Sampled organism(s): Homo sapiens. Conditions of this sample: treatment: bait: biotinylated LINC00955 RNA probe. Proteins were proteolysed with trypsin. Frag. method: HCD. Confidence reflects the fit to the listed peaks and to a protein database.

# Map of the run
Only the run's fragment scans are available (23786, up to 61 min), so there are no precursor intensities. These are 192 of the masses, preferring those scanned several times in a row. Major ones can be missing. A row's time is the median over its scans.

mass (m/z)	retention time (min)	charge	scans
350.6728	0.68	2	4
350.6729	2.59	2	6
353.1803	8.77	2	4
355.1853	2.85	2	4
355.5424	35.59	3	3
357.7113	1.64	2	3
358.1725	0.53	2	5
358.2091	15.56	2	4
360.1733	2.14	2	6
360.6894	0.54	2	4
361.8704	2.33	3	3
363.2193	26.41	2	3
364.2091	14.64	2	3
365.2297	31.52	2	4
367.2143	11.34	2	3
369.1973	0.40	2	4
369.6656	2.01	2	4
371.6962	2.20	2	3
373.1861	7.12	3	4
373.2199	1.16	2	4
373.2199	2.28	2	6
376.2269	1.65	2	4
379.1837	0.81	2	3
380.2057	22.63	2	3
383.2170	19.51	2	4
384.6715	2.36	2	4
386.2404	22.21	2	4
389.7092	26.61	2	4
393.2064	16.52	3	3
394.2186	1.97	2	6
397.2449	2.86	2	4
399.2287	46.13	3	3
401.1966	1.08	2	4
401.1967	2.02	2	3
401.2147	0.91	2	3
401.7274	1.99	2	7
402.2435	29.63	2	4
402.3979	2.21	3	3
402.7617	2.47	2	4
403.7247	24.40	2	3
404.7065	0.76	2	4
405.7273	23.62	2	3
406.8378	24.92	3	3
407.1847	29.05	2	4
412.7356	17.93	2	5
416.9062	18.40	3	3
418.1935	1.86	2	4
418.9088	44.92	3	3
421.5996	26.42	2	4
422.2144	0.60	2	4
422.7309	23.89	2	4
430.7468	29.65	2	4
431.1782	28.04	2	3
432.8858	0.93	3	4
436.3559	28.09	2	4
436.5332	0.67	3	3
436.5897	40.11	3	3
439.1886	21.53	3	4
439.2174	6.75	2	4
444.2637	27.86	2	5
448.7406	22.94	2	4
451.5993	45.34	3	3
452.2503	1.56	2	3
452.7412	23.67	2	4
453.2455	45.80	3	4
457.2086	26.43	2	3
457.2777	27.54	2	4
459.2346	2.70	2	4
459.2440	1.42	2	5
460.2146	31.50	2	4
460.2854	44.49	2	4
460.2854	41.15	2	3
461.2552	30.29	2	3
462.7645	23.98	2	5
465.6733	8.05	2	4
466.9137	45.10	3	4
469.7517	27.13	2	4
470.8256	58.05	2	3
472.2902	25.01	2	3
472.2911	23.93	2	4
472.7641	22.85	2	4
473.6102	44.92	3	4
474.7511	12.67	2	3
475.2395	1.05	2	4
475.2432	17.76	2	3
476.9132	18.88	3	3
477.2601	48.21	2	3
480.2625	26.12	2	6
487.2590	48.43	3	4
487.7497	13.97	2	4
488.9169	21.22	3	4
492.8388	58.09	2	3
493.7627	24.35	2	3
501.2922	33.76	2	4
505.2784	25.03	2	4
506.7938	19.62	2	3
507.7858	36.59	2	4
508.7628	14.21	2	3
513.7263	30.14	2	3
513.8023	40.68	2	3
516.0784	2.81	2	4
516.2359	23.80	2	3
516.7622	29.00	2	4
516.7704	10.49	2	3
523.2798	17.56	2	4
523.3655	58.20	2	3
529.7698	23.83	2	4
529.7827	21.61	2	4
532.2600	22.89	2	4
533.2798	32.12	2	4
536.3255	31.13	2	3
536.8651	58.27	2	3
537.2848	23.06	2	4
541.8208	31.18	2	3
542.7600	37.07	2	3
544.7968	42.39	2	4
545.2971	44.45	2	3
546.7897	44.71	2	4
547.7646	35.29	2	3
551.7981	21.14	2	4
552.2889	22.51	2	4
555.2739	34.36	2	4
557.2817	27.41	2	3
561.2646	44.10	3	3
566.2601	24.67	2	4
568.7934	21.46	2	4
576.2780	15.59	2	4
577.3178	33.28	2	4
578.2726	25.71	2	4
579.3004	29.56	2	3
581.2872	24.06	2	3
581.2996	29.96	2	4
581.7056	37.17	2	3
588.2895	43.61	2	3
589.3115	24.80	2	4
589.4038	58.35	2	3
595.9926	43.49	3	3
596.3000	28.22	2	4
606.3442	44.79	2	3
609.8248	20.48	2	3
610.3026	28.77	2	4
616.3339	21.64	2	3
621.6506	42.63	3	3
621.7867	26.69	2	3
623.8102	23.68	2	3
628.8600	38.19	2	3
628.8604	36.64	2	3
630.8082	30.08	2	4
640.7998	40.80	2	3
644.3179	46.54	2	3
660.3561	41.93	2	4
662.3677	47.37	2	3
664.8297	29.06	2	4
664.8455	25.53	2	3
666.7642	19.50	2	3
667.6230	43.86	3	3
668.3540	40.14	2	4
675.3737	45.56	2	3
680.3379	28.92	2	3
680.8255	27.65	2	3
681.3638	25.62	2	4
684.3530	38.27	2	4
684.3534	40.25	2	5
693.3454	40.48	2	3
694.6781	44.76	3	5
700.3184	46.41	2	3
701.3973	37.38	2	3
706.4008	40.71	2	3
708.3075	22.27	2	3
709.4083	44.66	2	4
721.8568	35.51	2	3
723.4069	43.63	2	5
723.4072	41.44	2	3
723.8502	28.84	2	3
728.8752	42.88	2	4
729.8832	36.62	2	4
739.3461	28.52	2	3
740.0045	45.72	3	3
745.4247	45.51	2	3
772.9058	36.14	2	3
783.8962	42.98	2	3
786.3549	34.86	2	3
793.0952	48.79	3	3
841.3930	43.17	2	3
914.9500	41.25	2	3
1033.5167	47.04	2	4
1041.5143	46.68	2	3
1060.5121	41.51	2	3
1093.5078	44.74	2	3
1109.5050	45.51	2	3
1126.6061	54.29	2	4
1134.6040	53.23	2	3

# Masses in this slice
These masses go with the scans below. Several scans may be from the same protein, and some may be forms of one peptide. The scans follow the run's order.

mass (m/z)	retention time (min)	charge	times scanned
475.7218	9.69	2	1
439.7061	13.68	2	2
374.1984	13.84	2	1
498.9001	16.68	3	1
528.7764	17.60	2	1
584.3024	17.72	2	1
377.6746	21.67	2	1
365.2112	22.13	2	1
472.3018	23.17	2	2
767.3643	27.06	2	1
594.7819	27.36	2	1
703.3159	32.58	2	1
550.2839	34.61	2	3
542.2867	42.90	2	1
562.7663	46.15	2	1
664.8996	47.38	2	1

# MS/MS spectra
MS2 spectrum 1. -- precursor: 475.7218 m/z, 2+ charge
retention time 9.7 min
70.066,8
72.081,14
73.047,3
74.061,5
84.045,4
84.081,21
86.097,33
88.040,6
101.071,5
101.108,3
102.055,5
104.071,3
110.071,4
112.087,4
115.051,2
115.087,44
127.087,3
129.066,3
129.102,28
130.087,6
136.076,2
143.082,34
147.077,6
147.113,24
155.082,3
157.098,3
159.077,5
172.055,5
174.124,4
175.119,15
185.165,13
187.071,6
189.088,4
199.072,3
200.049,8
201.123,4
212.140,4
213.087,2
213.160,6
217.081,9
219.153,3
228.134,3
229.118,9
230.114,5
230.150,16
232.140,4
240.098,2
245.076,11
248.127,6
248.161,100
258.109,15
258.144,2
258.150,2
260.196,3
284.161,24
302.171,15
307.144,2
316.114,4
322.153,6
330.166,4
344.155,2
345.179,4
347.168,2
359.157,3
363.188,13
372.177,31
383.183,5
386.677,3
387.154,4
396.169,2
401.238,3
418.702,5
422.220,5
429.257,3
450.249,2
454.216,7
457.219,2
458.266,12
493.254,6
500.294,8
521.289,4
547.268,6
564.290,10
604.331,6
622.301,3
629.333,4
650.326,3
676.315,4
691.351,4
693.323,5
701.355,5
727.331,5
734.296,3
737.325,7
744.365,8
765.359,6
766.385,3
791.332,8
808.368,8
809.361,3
Fragment annotation:
m/z 115.087: a2
m/z 143.082: b2
m/z 258.109: b3
m/z 175.119: y1
m/z 564.290: y4
m/z 808.368: y6
m/z 744.365: y6-CH4SO
m/z 791.332: y6-NH3
m/z 500.294: y4-CH4SO
m/z 547.268: y4-NH3
m/z 322.153: y2
m/z 88.040: Imm-D
m/z 493.254: y3
m/z 102.055: Imm-E
m/z 693.323: y5
m/z 230.114: a3
m/z 84.045: Imm-E-H2O
m/z 316.114: internal-ADE
m/z 629.333: y5-CH4SO
m/z 676.315: y5-NH3
m/z 387.154: b4
m/z 112.087: Imm-R-NH3
m/z 359.157: a4
m/z 429.257: y3-CH4SO
m/z 240.098: b3-H2O
m/z 347.168: y5^2+
m/z 396.169: y6-NH3^2+
Assignment: AADEAK[Carbamyl]M[Oxidation]R
Reliability: 90%

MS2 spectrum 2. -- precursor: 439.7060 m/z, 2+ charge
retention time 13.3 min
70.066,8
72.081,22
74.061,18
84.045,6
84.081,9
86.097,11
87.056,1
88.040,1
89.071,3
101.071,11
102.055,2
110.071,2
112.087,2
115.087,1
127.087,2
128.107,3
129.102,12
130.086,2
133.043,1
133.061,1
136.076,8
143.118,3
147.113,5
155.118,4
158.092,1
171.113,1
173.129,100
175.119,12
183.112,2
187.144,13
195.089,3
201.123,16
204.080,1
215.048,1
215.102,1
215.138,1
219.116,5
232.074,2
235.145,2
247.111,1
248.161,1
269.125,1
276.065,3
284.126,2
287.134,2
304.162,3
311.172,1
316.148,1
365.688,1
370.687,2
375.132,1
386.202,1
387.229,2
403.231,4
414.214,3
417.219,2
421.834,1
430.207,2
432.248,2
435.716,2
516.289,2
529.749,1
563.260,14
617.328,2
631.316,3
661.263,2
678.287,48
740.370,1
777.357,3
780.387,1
Fragment annotation:
m/z 173.129: a2
m/z 678.287: y5
m/z 72.081: Imm-V
m/z 74.061: a1
m/z 201.123: b2
m/z 563.260: y4
m/z 175.119: y1
m/z 84.045: Imm-E-H2O
m/z 403.231: y3
m/z 276.065: internal-DC[Carbamidomethyl]
m/z 304.162: y2
m/z 777.357: y6
m/z 102.055: Imm-E
m/z 183.112: b2-H2O
m/z 287.134: y2-NH3
m/z 661.263: y5-NH3
m/z 112.087: Imm-R-NH3
m/z 158.092: y1-NH3
m/z 215.102: internal-VD
m/z 133.043: Imm-C(cam)
m/z 375.132: internal-VDC[Carbamidomethyl]
m/z 386.202: y3-NH3
m/z 316.148: b3
m/z 88.040: Imm-D
Assignment: TVDC[Carbamidomethyl]VER
Reliability: 99%

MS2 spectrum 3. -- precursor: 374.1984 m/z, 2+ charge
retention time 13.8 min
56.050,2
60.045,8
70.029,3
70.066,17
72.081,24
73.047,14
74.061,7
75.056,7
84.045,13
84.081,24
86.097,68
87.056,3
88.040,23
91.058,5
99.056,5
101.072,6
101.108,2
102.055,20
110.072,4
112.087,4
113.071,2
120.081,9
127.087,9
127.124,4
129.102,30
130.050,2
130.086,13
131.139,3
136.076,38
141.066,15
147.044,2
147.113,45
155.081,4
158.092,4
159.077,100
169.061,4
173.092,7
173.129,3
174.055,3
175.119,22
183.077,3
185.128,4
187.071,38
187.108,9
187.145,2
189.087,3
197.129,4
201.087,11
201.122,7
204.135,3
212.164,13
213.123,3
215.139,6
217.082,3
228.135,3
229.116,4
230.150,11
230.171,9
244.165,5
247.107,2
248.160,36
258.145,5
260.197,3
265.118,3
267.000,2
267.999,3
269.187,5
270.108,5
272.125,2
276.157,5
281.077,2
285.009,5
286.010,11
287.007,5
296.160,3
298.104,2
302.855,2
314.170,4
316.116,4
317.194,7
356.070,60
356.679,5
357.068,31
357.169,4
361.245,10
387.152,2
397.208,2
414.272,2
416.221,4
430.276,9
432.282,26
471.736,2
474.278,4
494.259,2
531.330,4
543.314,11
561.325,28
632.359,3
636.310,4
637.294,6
Fragment annotation:
m/z 159.077: a2
m/z 86.097: Imm-L/I
m/z 147.113: y1
m/z 187.071: b2
m/z 248.160: y2
m/z 129.102: y1-H2O
m/z 561.325: y5
m/z 432.282: y4
m/z 84.081: Imm-K-NH3
m/z 88.040: a1
m/z 102.055: Imm-E
m/z 130.086: y1-NH3
m/z 84.045: Imm-E-H2O
m/z 201.087: internal-AE
m/z 230.150: y2-H2O
m/z 543.314: y5-H2O
m/z 361.245: y3
m/z 74.061: Imm-T
m/z 173.092: internal-AE-CO
m/z 215.139: internal-LT
m/z 197.129: internal-LT-H2O
m/z 185.128: internal-AL
m/z 314.170: internal-EAL
m/z 169.061: b2-H2O
m/z 316.116: b3
m/z 632.359: y6
m/z 296.160: internal-EAL-H2O
m/z 183.077: internal-AE-H2O
m/z 272.125: internal-AEA
m/z 101.108: Imm-K
m/z 414.272: y4-H2O
m/z 298.104: b3-H2O
m/z 387.152: b4
m/z 187.145: internal-LT-CO
Assignment: DAEALTK
Reliability: 99%

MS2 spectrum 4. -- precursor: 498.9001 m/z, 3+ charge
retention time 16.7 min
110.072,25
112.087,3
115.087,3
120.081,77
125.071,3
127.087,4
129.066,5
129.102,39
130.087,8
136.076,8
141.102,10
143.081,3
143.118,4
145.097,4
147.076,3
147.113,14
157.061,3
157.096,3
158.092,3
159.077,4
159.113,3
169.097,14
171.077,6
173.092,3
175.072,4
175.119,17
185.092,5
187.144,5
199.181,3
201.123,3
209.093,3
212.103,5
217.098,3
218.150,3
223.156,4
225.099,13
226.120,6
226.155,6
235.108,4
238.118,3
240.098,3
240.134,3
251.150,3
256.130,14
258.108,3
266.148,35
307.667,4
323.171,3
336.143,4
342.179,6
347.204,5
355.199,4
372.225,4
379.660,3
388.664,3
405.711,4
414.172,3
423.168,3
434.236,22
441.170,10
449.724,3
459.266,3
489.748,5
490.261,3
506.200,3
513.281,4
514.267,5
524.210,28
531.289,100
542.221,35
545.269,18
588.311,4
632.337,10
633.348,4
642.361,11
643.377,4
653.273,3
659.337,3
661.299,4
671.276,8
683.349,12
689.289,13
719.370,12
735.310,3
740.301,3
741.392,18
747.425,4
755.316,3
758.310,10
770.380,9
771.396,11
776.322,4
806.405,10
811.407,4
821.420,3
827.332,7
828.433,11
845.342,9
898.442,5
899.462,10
Fragment annotation:
m/z 531.289: y5
m/z 120.081: Imm-F
m/z 542.221: b5
m/z 266.148: y5^2+
m/z 524.210: b5-H2O
m/z 110.072: Imm-H
m/z 434.236: y4
m/z 175.119: y1
m/z 256.130: internal-PSA
m/z 225.099: b2
m/z 689.289: b6
m/z 719.370: y7
m/z 806.405: y8
m/z 441.170: b4
m/z 758.310: b7-H2O
m/z 632.337: y6
m/z 845.342: b8-H2O
m/z 671.276: b6-H2O
m/z 185.092: internal-PS
m/z 514.267: y5-NH3
m/z 347.204: y3
m/z 336.143: b6-H2O^2+
m/z 159.077: internal-SA
m/z 307.667: y6-H2O^2+
m/z 776.322: b7
m/z 175.072: internal-SS
m/z 235.108: internal-FS
m/z 661.299: a6
m/z 145.097: internal-AT-CO
m/z 513.281: y5-H2O
m/z 238.118: internal-PSA-H2O
m/z 147.076: internal-SS-CO
m/z 158.092: y1-NH3
m/z 157.096: internal-PS-CO
m/z 157.061: internal-SS-H2O
m/z 388.664: b7^2+
m/z 217.098: internal-FS-H2O
m/z 112.087: Imm-R-NH3
m/z 379.660: b7-H2O^2+
m/z 173.092: internal-AT
Assignment: HSSETFSSTPSATR
Reliability: 99%

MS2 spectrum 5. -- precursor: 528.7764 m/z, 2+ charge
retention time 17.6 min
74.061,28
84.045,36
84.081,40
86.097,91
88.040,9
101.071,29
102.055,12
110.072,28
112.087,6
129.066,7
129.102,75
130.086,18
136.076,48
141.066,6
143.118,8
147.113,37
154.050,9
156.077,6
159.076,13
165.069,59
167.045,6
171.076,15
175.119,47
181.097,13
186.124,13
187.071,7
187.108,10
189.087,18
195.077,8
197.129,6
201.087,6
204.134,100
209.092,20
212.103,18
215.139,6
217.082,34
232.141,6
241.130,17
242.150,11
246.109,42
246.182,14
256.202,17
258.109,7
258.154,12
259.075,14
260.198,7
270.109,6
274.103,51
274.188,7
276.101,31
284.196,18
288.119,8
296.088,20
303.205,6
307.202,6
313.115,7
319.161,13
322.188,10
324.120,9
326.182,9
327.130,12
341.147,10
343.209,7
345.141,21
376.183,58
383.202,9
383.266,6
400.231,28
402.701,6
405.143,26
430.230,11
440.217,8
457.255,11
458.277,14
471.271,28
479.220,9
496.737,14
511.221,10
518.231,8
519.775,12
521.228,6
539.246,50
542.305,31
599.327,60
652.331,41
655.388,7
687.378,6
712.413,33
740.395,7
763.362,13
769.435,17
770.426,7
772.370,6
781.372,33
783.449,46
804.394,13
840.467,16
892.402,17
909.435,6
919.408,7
Fragment annotation:
m/z 86.097: Imm-L/I
m/z 274.103: b2
m/z 175.119: y1
m/z 783.449: y9
m/z 246.109: a2
m/z 712.413: y8
m/z 542.305: y6
m/z 471.271: y5
m/z 345.141: b3
m/z 327.130: b3-H2O
m/z 519.775: parent-H2O^2+
m/z 242.150: internal-AGL
m/z 326.182: y3-NH3
m/z 655.388: y7
m/z 343.209: y3
m/z 112.087: Imm-R-NH3
Assignment: SE[Carbamidomethyl]AGLAGAPAR
Reliability: 30%

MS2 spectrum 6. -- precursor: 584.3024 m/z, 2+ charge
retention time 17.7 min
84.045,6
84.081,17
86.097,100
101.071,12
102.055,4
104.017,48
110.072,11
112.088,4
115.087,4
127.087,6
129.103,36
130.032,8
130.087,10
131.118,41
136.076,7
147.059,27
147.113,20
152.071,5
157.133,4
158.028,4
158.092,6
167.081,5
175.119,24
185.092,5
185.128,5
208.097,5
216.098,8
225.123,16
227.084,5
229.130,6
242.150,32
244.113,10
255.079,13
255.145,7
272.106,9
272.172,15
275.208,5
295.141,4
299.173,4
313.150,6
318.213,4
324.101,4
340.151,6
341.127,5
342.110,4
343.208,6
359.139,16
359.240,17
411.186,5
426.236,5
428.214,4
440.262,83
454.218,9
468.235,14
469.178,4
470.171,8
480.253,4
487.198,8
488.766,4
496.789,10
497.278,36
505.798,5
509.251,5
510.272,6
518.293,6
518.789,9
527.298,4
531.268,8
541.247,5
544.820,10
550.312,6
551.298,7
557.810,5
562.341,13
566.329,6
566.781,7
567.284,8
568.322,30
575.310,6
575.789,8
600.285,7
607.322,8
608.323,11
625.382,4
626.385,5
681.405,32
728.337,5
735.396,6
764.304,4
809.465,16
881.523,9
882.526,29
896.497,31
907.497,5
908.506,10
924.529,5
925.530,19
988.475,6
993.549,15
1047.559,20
Fragment annotation:
m/z 86.097: Imm-L/I
m/z 440.262: y4
m/z 497.278: y9^2+
m/z 681.405: y6
m/z 242.150: internal-QL
m/z 896.497: y8
m/z 568.322: y5
m/z 147.059: a1
m/z 175.119: y1
m/z 359.139: b3
m/z 809.465: y7
m/z 993.549: y9
m/z 272.172: y2
m/z 101.071: Imm-Q
m/z 244.113: a2
m/z 272.106: b2
m/z 470.171: b4-NH3
m/z 216.098: internal-SQ
m/z 575.789: parent-NH3^2+
m/z 487.198: b4
m/z 551.298: y5-NH3
m/z 255.145: y2-NH3
m/z 600.285: b5
m/z 158.092: y1-NH3
m/z 84.045: Imm-Q-NH3
m/z 313.150: internal-PSQ
m/z 343.208: y3
m/z 185.092: internal-PS
m/z 167.081: internal-PS-H2O
m/z 728.337: b6
m/z 426.236: internal-PSQL
m/z 341.127: b3-H2O
m/z 295.141: internal-PSQ-H2O
m/z 488.766: y9-NH3^2+
m/z 112.088: Imm-R-NH3
Assignment: C[Propionamide]PSQLQPAPR
Reliability: 90%

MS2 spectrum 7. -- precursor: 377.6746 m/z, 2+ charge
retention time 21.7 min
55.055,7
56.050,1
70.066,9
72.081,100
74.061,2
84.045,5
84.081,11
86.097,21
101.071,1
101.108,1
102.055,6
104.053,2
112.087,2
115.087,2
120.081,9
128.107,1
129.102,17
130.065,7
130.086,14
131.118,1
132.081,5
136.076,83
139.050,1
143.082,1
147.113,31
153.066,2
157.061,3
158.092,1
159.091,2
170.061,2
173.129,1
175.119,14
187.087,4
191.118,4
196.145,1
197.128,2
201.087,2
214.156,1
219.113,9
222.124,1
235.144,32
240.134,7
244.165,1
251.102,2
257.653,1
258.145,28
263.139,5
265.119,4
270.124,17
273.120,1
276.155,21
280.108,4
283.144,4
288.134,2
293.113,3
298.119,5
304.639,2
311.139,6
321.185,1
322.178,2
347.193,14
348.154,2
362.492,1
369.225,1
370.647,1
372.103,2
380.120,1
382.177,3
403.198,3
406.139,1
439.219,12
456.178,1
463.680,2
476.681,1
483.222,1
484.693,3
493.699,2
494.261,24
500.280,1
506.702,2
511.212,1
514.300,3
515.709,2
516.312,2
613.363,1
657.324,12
Fragment annotation: no assignments
Assignment: unidentified

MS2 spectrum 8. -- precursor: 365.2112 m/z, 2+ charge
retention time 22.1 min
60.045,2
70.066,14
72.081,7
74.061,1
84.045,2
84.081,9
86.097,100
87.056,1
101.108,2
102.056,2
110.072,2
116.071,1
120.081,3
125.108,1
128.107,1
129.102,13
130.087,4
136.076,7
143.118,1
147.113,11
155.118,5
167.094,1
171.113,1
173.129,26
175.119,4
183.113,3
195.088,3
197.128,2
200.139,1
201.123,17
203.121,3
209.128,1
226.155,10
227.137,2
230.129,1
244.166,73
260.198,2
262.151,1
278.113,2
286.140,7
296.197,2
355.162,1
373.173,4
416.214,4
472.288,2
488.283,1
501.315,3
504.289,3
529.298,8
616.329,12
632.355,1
Fragment annotation:
m/z 86.097: Imm-L/I
m/z 244.166: y2
m/z 173.129: a2
m/z 201.123: b2
m/z 70.066: Imm-P
m/z 129.102: y1-H2O
m/z 616.329: y6
m/z 147.113: y1
m/z 226.155: y2-H2O
m/z 84.081: Imm-K-NH3
m/z 529.298: y5
m/z 286.140: internal-LGD
m/z 373.173: internal-SLGD
m/z 130.087: y1-NH3
m/z 416.214: y4
m/z 183.113: b2-H2O
m/z 101.108: Imm-K
m/z 296.197: b3-H2O
m/z 60.045: Imm-S
m/z 227.137: y2-NH3
m/z 143.118: internal-LG-CO
m/z 171.113: internal-LG
Assignment: LSLGDPK
Reliability: 99%

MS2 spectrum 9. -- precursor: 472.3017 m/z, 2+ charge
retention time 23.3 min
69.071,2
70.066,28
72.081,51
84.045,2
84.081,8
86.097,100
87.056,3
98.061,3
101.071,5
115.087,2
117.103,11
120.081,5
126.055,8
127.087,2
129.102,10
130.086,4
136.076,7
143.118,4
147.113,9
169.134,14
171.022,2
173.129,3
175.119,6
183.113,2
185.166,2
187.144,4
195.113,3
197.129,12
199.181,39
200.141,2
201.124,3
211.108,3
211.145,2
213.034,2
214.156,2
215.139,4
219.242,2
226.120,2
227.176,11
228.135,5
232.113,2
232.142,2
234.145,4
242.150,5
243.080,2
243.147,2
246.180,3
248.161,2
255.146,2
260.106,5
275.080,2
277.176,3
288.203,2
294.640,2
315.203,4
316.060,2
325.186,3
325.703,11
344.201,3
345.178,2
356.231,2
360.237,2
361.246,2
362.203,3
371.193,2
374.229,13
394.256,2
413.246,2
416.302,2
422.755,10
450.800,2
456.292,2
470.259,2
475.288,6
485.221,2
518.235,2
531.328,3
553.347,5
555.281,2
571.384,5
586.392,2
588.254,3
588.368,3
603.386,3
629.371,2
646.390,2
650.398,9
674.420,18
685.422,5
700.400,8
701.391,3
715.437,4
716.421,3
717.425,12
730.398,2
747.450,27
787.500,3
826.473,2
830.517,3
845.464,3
Fragment annotation:
m/z 86.097: Imm-L/I
m/z 199.181: a2
m/z 717.425: y6
m/z 227.176: b2
m/z 129.102: y1-H2O
m/z 147.113: y1
m/z 84.081: Imm-K-NH3
m/z 700.400: y6-NH3
m/z 475.288: y4
m/z 101.071: Imm-Q
m/z 234.145: y2
m/z 130.086: y1-NH3
m/z 362.203: y3
m/z 830.517: y7
m/z 84.045: Imm-Q-NH3
m/z 356.231: internal-IAK[Carbamyl]
m/z 345.178: y3-NH3
m/z 646.390: y5
Assignment: IIAK[Carbamyl]LQSK
Reliability: 75%

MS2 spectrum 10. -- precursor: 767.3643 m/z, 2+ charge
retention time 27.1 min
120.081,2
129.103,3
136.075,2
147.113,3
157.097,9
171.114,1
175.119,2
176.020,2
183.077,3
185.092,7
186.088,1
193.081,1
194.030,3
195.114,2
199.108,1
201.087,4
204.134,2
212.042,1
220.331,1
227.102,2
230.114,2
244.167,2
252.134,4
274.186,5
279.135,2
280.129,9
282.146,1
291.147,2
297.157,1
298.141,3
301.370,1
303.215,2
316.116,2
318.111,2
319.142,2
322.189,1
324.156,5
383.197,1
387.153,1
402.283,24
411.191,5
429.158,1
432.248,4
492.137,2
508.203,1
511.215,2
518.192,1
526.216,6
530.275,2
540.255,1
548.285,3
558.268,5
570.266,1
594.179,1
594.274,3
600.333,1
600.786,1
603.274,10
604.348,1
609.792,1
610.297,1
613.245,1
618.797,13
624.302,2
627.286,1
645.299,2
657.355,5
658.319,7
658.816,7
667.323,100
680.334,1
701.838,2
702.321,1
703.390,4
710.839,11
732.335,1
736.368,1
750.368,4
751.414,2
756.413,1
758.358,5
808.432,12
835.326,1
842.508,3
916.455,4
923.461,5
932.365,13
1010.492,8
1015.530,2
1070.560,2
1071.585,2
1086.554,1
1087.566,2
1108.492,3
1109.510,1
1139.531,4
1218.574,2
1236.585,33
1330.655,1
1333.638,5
Fragment annotation:
m/z 667.323: y12^2+
m/z 1236.585: y11
m/z 402.283: y3
m/z 618.797: y11^2+
m/z 808.432: y7
m/z 710.839: y13^2+
m/z 157.097: internal-SP-CO
m/z 280.129: b3-H2O
m/z 1010.492: y9
m/z 658.816: y12-NH3^2+
m/z 185.092: internal-SP
m/z 658.319: y12-H2O^2+
m/z 526.216: internal-PPESD
m/z 1333.638: y12
m/z 411.191: internal-SPPE
m/z 324.156: internal-PPE
m/z 923.461: y8
m/z 758.358: parent-H2O^2+
m/z 1139.531: y10
m/z 201.087: b2
m/z 147.113: y1
m/z 129.103: y1-H2O
m/z 298.141: b3
m/z 183.077: b2-H2O
m/z 1218.574: y11-H2O
m/z 227.102: internal-PE
m/z 195.114: internal-PP
m/z 120.081: Imm-F
m/z 701.838: y13-H2O^2+
m/z 751.414: y6
m/z 303.215: y2
m/z 702.321: y13-NH3^2+
m/z 199.108: internal-PE-CO
m/z 610.297: y11-H2O^2+ 13C
m/z 604.348: y5
m/z 609.792: y11-H2O^2+
m/z 570.266: y10^2+
m/z 282.146: internal-SPP
Assignment: [Acetyl]-ASPPESDGFSDVRK
Reliability: 99%

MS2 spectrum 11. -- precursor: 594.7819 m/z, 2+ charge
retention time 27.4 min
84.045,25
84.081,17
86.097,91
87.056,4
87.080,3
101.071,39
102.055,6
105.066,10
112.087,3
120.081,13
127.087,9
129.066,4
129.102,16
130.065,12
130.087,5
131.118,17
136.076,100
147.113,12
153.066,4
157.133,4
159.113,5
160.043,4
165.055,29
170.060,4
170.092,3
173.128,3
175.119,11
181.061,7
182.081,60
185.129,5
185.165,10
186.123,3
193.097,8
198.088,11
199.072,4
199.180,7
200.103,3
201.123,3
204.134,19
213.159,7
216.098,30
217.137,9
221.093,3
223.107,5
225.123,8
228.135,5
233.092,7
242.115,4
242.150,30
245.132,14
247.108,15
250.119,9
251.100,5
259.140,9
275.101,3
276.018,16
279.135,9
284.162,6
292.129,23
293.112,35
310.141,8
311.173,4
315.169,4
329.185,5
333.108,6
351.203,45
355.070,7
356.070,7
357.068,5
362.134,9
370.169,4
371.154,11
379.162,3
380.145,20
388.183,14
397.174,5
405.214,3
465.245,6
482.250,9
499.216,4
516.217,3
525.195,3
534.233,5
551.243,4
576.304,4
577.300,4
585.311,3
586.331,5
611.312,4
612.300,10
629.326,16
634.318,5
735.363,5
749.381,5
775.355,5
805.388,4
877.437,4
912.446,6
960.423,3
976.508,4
Fragment annotation:
m/z 136.076: Imm-Y
m/z 86.097: Imm-L/I
m/z 182.081: y1
m/z 101.071: Imm-Q
m/z 293.112: y2-NH3
m/z 242.150: b2
m/z 84.045: Imm-E-H2O
m/z 292.129: y2-H2O
m/z 380.145: y3-NH3
m/z 629.326: b5
m/z 388.183: b6-NH3^2+
m/z 612.300: b5-NH3
m/z 225.123: b2-NH3
m/z 310.141: y2
m/z 102.055: Imm-E
m/z 397.174: y3
m/z 775.355: b6-NH3
m/z 329.185: b3
m/z 611.312: b5-H2O
m/z 315.169: b5^2+
m/z 311.173: b3-H2O
m/z 379.162: y3-H2O
Assignment: LQSK[Carbamyl]EYSQY
Reliability: 90%

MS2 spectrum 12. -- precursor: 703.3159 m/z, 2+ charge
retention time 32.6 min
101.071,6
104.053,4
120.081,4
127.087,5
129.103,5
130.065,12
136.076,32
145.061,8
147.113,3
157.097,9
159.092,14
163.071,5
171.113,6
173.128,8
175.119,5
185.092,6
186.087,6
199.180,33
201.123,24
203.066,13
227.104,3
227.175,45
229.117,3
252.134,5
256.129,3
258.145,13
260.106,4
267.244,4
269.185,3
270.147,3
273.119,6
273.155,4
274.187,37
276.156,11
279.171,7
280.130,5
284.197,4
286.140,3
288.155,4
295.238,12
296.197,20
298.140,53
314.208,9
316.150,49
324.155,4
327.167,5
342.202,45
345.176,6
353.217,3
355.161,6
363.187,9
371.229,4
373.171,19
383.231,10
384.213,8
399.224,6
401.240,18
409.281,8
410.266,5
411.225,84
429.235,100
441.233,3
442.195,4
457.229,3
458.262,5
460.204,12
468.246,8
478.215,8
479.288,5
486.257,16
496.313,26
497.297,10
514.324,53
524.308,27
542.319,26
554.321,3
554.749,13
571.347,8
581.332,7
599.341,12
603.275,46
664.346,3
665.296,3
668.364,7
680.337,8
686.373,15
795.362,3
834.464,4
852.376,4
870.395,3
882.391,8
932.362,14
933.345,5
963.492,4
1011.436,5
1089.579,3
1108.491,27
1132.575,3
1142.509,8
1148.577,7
Against scan 10, the neutral mass is about 128.10 Da lighter. Shared peaks include scan 10's b3. Shifted by that mass: scan 10's y2 to 175.119 (y1 here), y3 to 274.187 (y2 here), y7 to 680.337 (y6 here), y8 to 795.362 (y7 here), y9 to 882.391 (y8 here).
Fragment annotation:
m/z 298.140: b3
m/z 603.275: y11^2+
m/z 274.187: y2
m/z 1108.491: y10
m/z 554.749: y10^2+
m/z 680.337: y6
m/z 882.391: y8
m/z 280.130: b3-H2O
m/z 175.119: y1
m/z 1011.436: y9
m/z 120.081: Imm-F
m/z 270.147: a3
m/z 795.362: y7
Assignment: [Acetyl]-ASPPESDGFSDVR
Reliability: 99%

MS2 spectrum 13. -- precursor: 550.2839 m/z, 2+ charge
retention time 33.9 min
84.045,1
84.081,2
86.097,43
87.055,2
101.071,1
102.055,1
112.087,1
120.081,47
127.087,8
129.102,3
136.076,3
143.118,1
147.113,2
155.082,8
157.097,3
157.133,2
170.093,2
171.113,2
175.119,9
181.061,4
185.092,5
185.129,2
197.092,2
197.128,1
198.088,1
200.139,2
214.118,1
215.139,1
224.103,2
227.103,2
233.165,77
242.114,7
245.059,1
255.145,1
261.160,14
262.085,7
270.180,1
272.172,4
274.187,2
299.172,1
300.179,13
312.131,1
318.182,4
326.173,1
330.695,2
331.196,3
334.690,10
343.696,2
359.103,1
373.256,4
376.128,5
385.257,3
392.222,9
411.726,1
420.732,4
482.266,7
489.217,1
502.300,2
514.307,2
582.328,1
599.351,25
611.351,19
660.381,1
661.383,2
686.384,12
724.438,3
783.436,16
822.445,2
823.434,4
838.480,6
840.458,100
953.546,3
Fragment annotation:
m/z 86.097: Imm-L/I
m/z 611.351: y5
m/z 175.119: y1
m/z 262.085: b2
m/z 838.480: y7
m/z 376.128: b3
m/z 272.172: y2
m/z 385.257: y3
m/z 724.438: y6
m/z 87.055: a1
m/z 359.103: b3-NH3
m/z 312.131: b3-CH4SO
m/z 198.088: b2-CH4SO
m/z 84.045: Imm-E-H2O
m/z 245.059: b2-NH3
m/z 489.217: b4
m/z 102.055: Imm-E
m/z 255.145: y2-NH3
m/z 112.087: Imm-R-NH3
Assignment: NM[Oxidation]NLPEIPR
Reliability: 99%
Probably mixed in: FIGPSPEVVR, charge 2, m/z 550.81; its peaks: b2 261.160, y2 274.187, b3 318.182, y3 373.256, y4 502.300, y5 599.351, y6 686.384, y7 783.436, y8 840.458, y9 953.546

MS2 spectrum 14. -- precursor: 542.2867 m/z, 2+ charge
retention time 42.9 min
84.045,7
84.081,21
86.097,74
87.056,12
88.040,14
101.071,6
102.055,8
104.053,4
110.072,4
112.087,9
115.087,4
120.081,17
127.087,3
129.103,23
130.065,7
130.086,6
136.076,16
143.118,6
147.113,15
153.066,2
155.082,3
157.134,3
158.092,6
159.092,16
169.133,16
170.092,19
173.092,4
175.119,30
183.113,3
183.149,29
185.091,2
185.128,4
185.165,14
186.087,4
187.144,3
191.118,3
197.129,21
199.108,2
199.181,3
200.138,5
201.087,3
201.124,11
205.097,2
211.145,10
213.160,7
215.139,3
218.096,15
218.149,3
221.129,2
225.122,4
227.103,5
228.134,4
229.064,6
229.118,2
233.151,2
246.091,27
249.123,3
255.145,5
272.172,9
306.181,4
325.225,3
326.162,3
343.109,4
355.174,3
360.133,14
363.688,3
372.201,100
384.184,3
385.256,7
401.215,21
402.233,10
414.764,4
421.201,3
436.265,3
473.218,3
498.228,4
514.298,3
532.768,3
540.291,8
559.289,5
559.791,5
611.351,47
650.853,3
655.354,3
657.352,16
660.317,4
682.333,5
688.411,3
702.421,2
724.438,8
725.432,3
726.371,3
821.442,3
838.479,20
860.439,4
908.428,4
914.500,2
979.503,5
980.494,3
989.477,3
Against scan 13, this peptide measures about 15.99 Da lighter. Shared peaks include scan 13's y1, y2, y3, y5, y6 and y7. Moved by the same mass: that scan's b2 to 246.091, b3 to 360.133, b4 to 473.218.
Fragment annotation:
m/z 86.097: Imm-L/I
m/z 611.351: y5
m/z 175.119: y1
m/z 246.091: b2
m/z 838.479: y7
m/z 218.096: a2
m/z 360.133: b3
m/z 87.056: a1
m/z 272.172: y2
m/z 112.087: Imm-R-NH3
m/z 724.438: y6
m/z 102.055: Imm-E
m/z 385.256: y3
m/z 84.045: Imm-E-H2O
m/z 158.092: y1-NH3
m/z 229.064: b2-NH3
m/z 255.145: y2-NH3
m/z 343.109: b3-NH3
m/z 104.053: Imm-M
m/z 306.181: y5^2+
m/z 514.298: y4
m/z 473.218: b4
Assignment: NMNLPEIPR
Reliability: 99%
Probably mixed in: VPIPVKESIEEPSAK, charge 3, m/z 541.64; its peaks: y1 147.113, b2 197.129, y2 218.149, y4 402.233, y6 660.317, y8 860.439, y9 989.477

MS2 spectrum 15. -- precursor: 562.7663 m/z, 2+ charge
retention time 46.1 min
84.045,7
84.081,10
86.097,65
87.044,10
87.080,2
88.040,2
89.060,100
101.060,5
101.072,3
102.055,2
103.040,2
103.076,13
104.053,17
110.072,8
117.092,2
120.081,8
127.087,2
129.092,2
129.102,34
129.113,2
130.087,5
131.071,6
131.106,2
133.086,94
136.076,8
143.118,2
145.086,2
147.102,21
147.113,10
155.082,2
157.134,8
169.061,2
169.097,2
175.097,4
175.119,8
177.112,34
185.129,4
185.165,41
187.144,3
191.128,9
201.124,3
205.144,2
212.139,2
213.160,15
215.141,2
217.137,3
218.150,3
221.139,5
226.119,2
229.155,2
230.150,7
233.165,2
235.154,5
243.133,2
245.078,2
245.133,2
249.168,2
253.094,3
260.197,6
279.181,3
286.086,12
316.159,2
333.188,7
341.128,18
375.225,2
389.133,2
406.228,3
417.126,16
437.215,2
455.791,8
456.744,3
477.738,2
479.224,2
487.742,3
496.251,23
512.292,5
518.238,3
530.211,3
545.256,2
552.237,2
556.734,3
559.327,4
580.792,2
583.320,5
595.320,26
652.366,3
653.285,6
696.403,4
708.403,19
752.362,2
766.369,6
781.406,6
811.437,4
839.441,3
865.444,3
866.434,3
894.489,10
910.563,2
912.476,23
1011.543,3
Fragment annotation:
m/z 86.097: Imm-L/I
m/z 595.320: y5
m/z 496.251: y4
m/z 708.403: y6
m/z 104.053: Imm-M
m/z 417.126: b4
m/z 286.086: b3
m/z 136.076: Imm-Y
m/z 175.119: y1
m/z 333.188: y3
m/z 530.211: b5
m/z 839.441: y7
m/z 316.159: y3-NH3
m/z 479.224: y4-NH3
m/z 129.113: Imm-R
m/z 389.133: a4
Assignment: C[Pyro-carbamidomethyl]AAMLVYGTR
Reliability: 70%

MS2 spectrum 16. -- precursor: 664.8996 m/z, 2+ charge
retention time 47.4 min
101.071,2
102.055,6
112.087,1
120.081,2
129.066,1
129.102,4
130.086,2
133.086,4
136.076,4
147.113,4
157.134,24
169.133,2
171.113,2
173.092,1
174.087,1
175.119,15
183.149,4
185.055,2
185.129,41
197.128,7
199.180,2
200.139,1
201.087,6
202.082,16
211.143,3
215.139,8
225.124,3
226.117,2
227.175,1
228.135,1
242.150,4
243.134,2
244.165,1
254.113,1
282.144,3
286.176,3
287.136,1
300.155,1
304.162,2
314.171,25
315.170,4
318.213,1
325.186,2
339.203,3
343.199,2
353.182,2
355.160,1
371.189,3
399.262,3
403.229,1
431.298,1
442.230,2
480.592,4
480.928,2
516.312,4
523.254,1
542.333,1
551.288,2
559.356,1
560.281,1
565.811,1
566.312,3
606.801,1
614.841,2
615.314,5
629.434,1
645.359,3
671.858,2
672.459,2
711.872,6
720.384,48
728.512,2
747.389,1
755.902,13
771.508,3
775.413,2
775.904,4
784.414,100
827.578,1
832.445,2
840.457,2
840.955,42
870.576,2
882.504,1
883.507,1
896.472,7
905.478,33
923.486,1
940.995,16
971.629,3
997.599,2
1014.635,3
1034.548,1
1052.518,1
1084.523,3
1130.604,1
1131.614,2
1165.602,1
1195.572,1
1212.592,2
Fragment annotation:
m/z 202.082: b2
m/z 129.102: y1-H2O
m/z 147.113: y1
m/z 771.508: y6
m/z 1014.635: y9
m/z 101.071: Imm-Q
m/z 130.086: y1-NH3
m/z 997.599: y9-NH3
m/z 870.576: y7
m/z 185.055: b2-NH3
m/z 318.213: y2
m/z 559.356: y4
m/z 431.298: y3
m/z 542.333: y4-NH3
m/z 355.160: b4-NH3
m/z 174.087: a2
Assignment: SNLGSVVLQLK[Carbamyl]K
Reliability: 40%

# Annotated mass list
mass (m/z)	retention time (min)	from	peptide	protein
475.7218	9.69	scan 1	AADEAK[Carbamyl]M[Oxidation]R	DHX15
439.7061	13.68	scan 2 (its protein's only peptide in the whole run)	TVDC[Carbamidomethyl]VER	PHLDA1 (rests on one peptide)
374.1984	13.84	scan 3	DAEALTK	CPSF1
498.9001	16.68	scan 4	HSSETFSSTPSATR	IRS1
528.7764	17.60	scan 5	SE[Carbamidomethyl]AGLAGAPAR (only a guess)	AP3S1, if the peptide is right
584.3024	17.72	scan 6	C[Propionamide]PSQLQPAPR	IRS1
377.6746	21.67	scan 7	unassigned	-
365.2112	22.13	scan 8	LSLGDPK	IRS1
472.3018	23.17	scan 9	IIAK[Carbamyl]LQSK (uncertain)	DHX15, if the peptide is right
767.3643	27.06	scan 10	[Acetyl]-ASPPESDGFSDVRK	IRS1
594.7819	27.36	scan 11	LQSK[Carbamyl]EYSQY	DHX15
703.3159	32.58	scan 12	[Acetyl]-ASPPESDGFSDVR	IRS1
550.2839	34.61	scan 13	NM[Oxidation]NLPEIPR	AP3S1
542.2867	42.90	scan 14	NMNLPEIPR	AP3S1
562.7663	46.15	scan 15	C[Pyro-carbamidomethyl]AAMLVYGTR (uncertain)	CPSF1, if the peptide is right
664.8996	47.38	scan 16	SNLGSVVLQLK[Carbamyl]K (only a guess)	DHX15, if the peptide is right

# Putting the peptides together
- Scans 1 and 11: 2 peptides of ATP-dependent RNA helicase DHX15 (DHX15, O43143). These scans cover residues 609-616 and 787-795 of its 795 residues. Scans 9 and 16 may belong here too.
- Scans 4, 6, 8, 10 and 12: 5 peptides of Insulin receptor substrate 1 (IRS1, P35568). These scans cover residues 2-15, 861-867, 923-932 and 1099-1112 of its 1242 residues.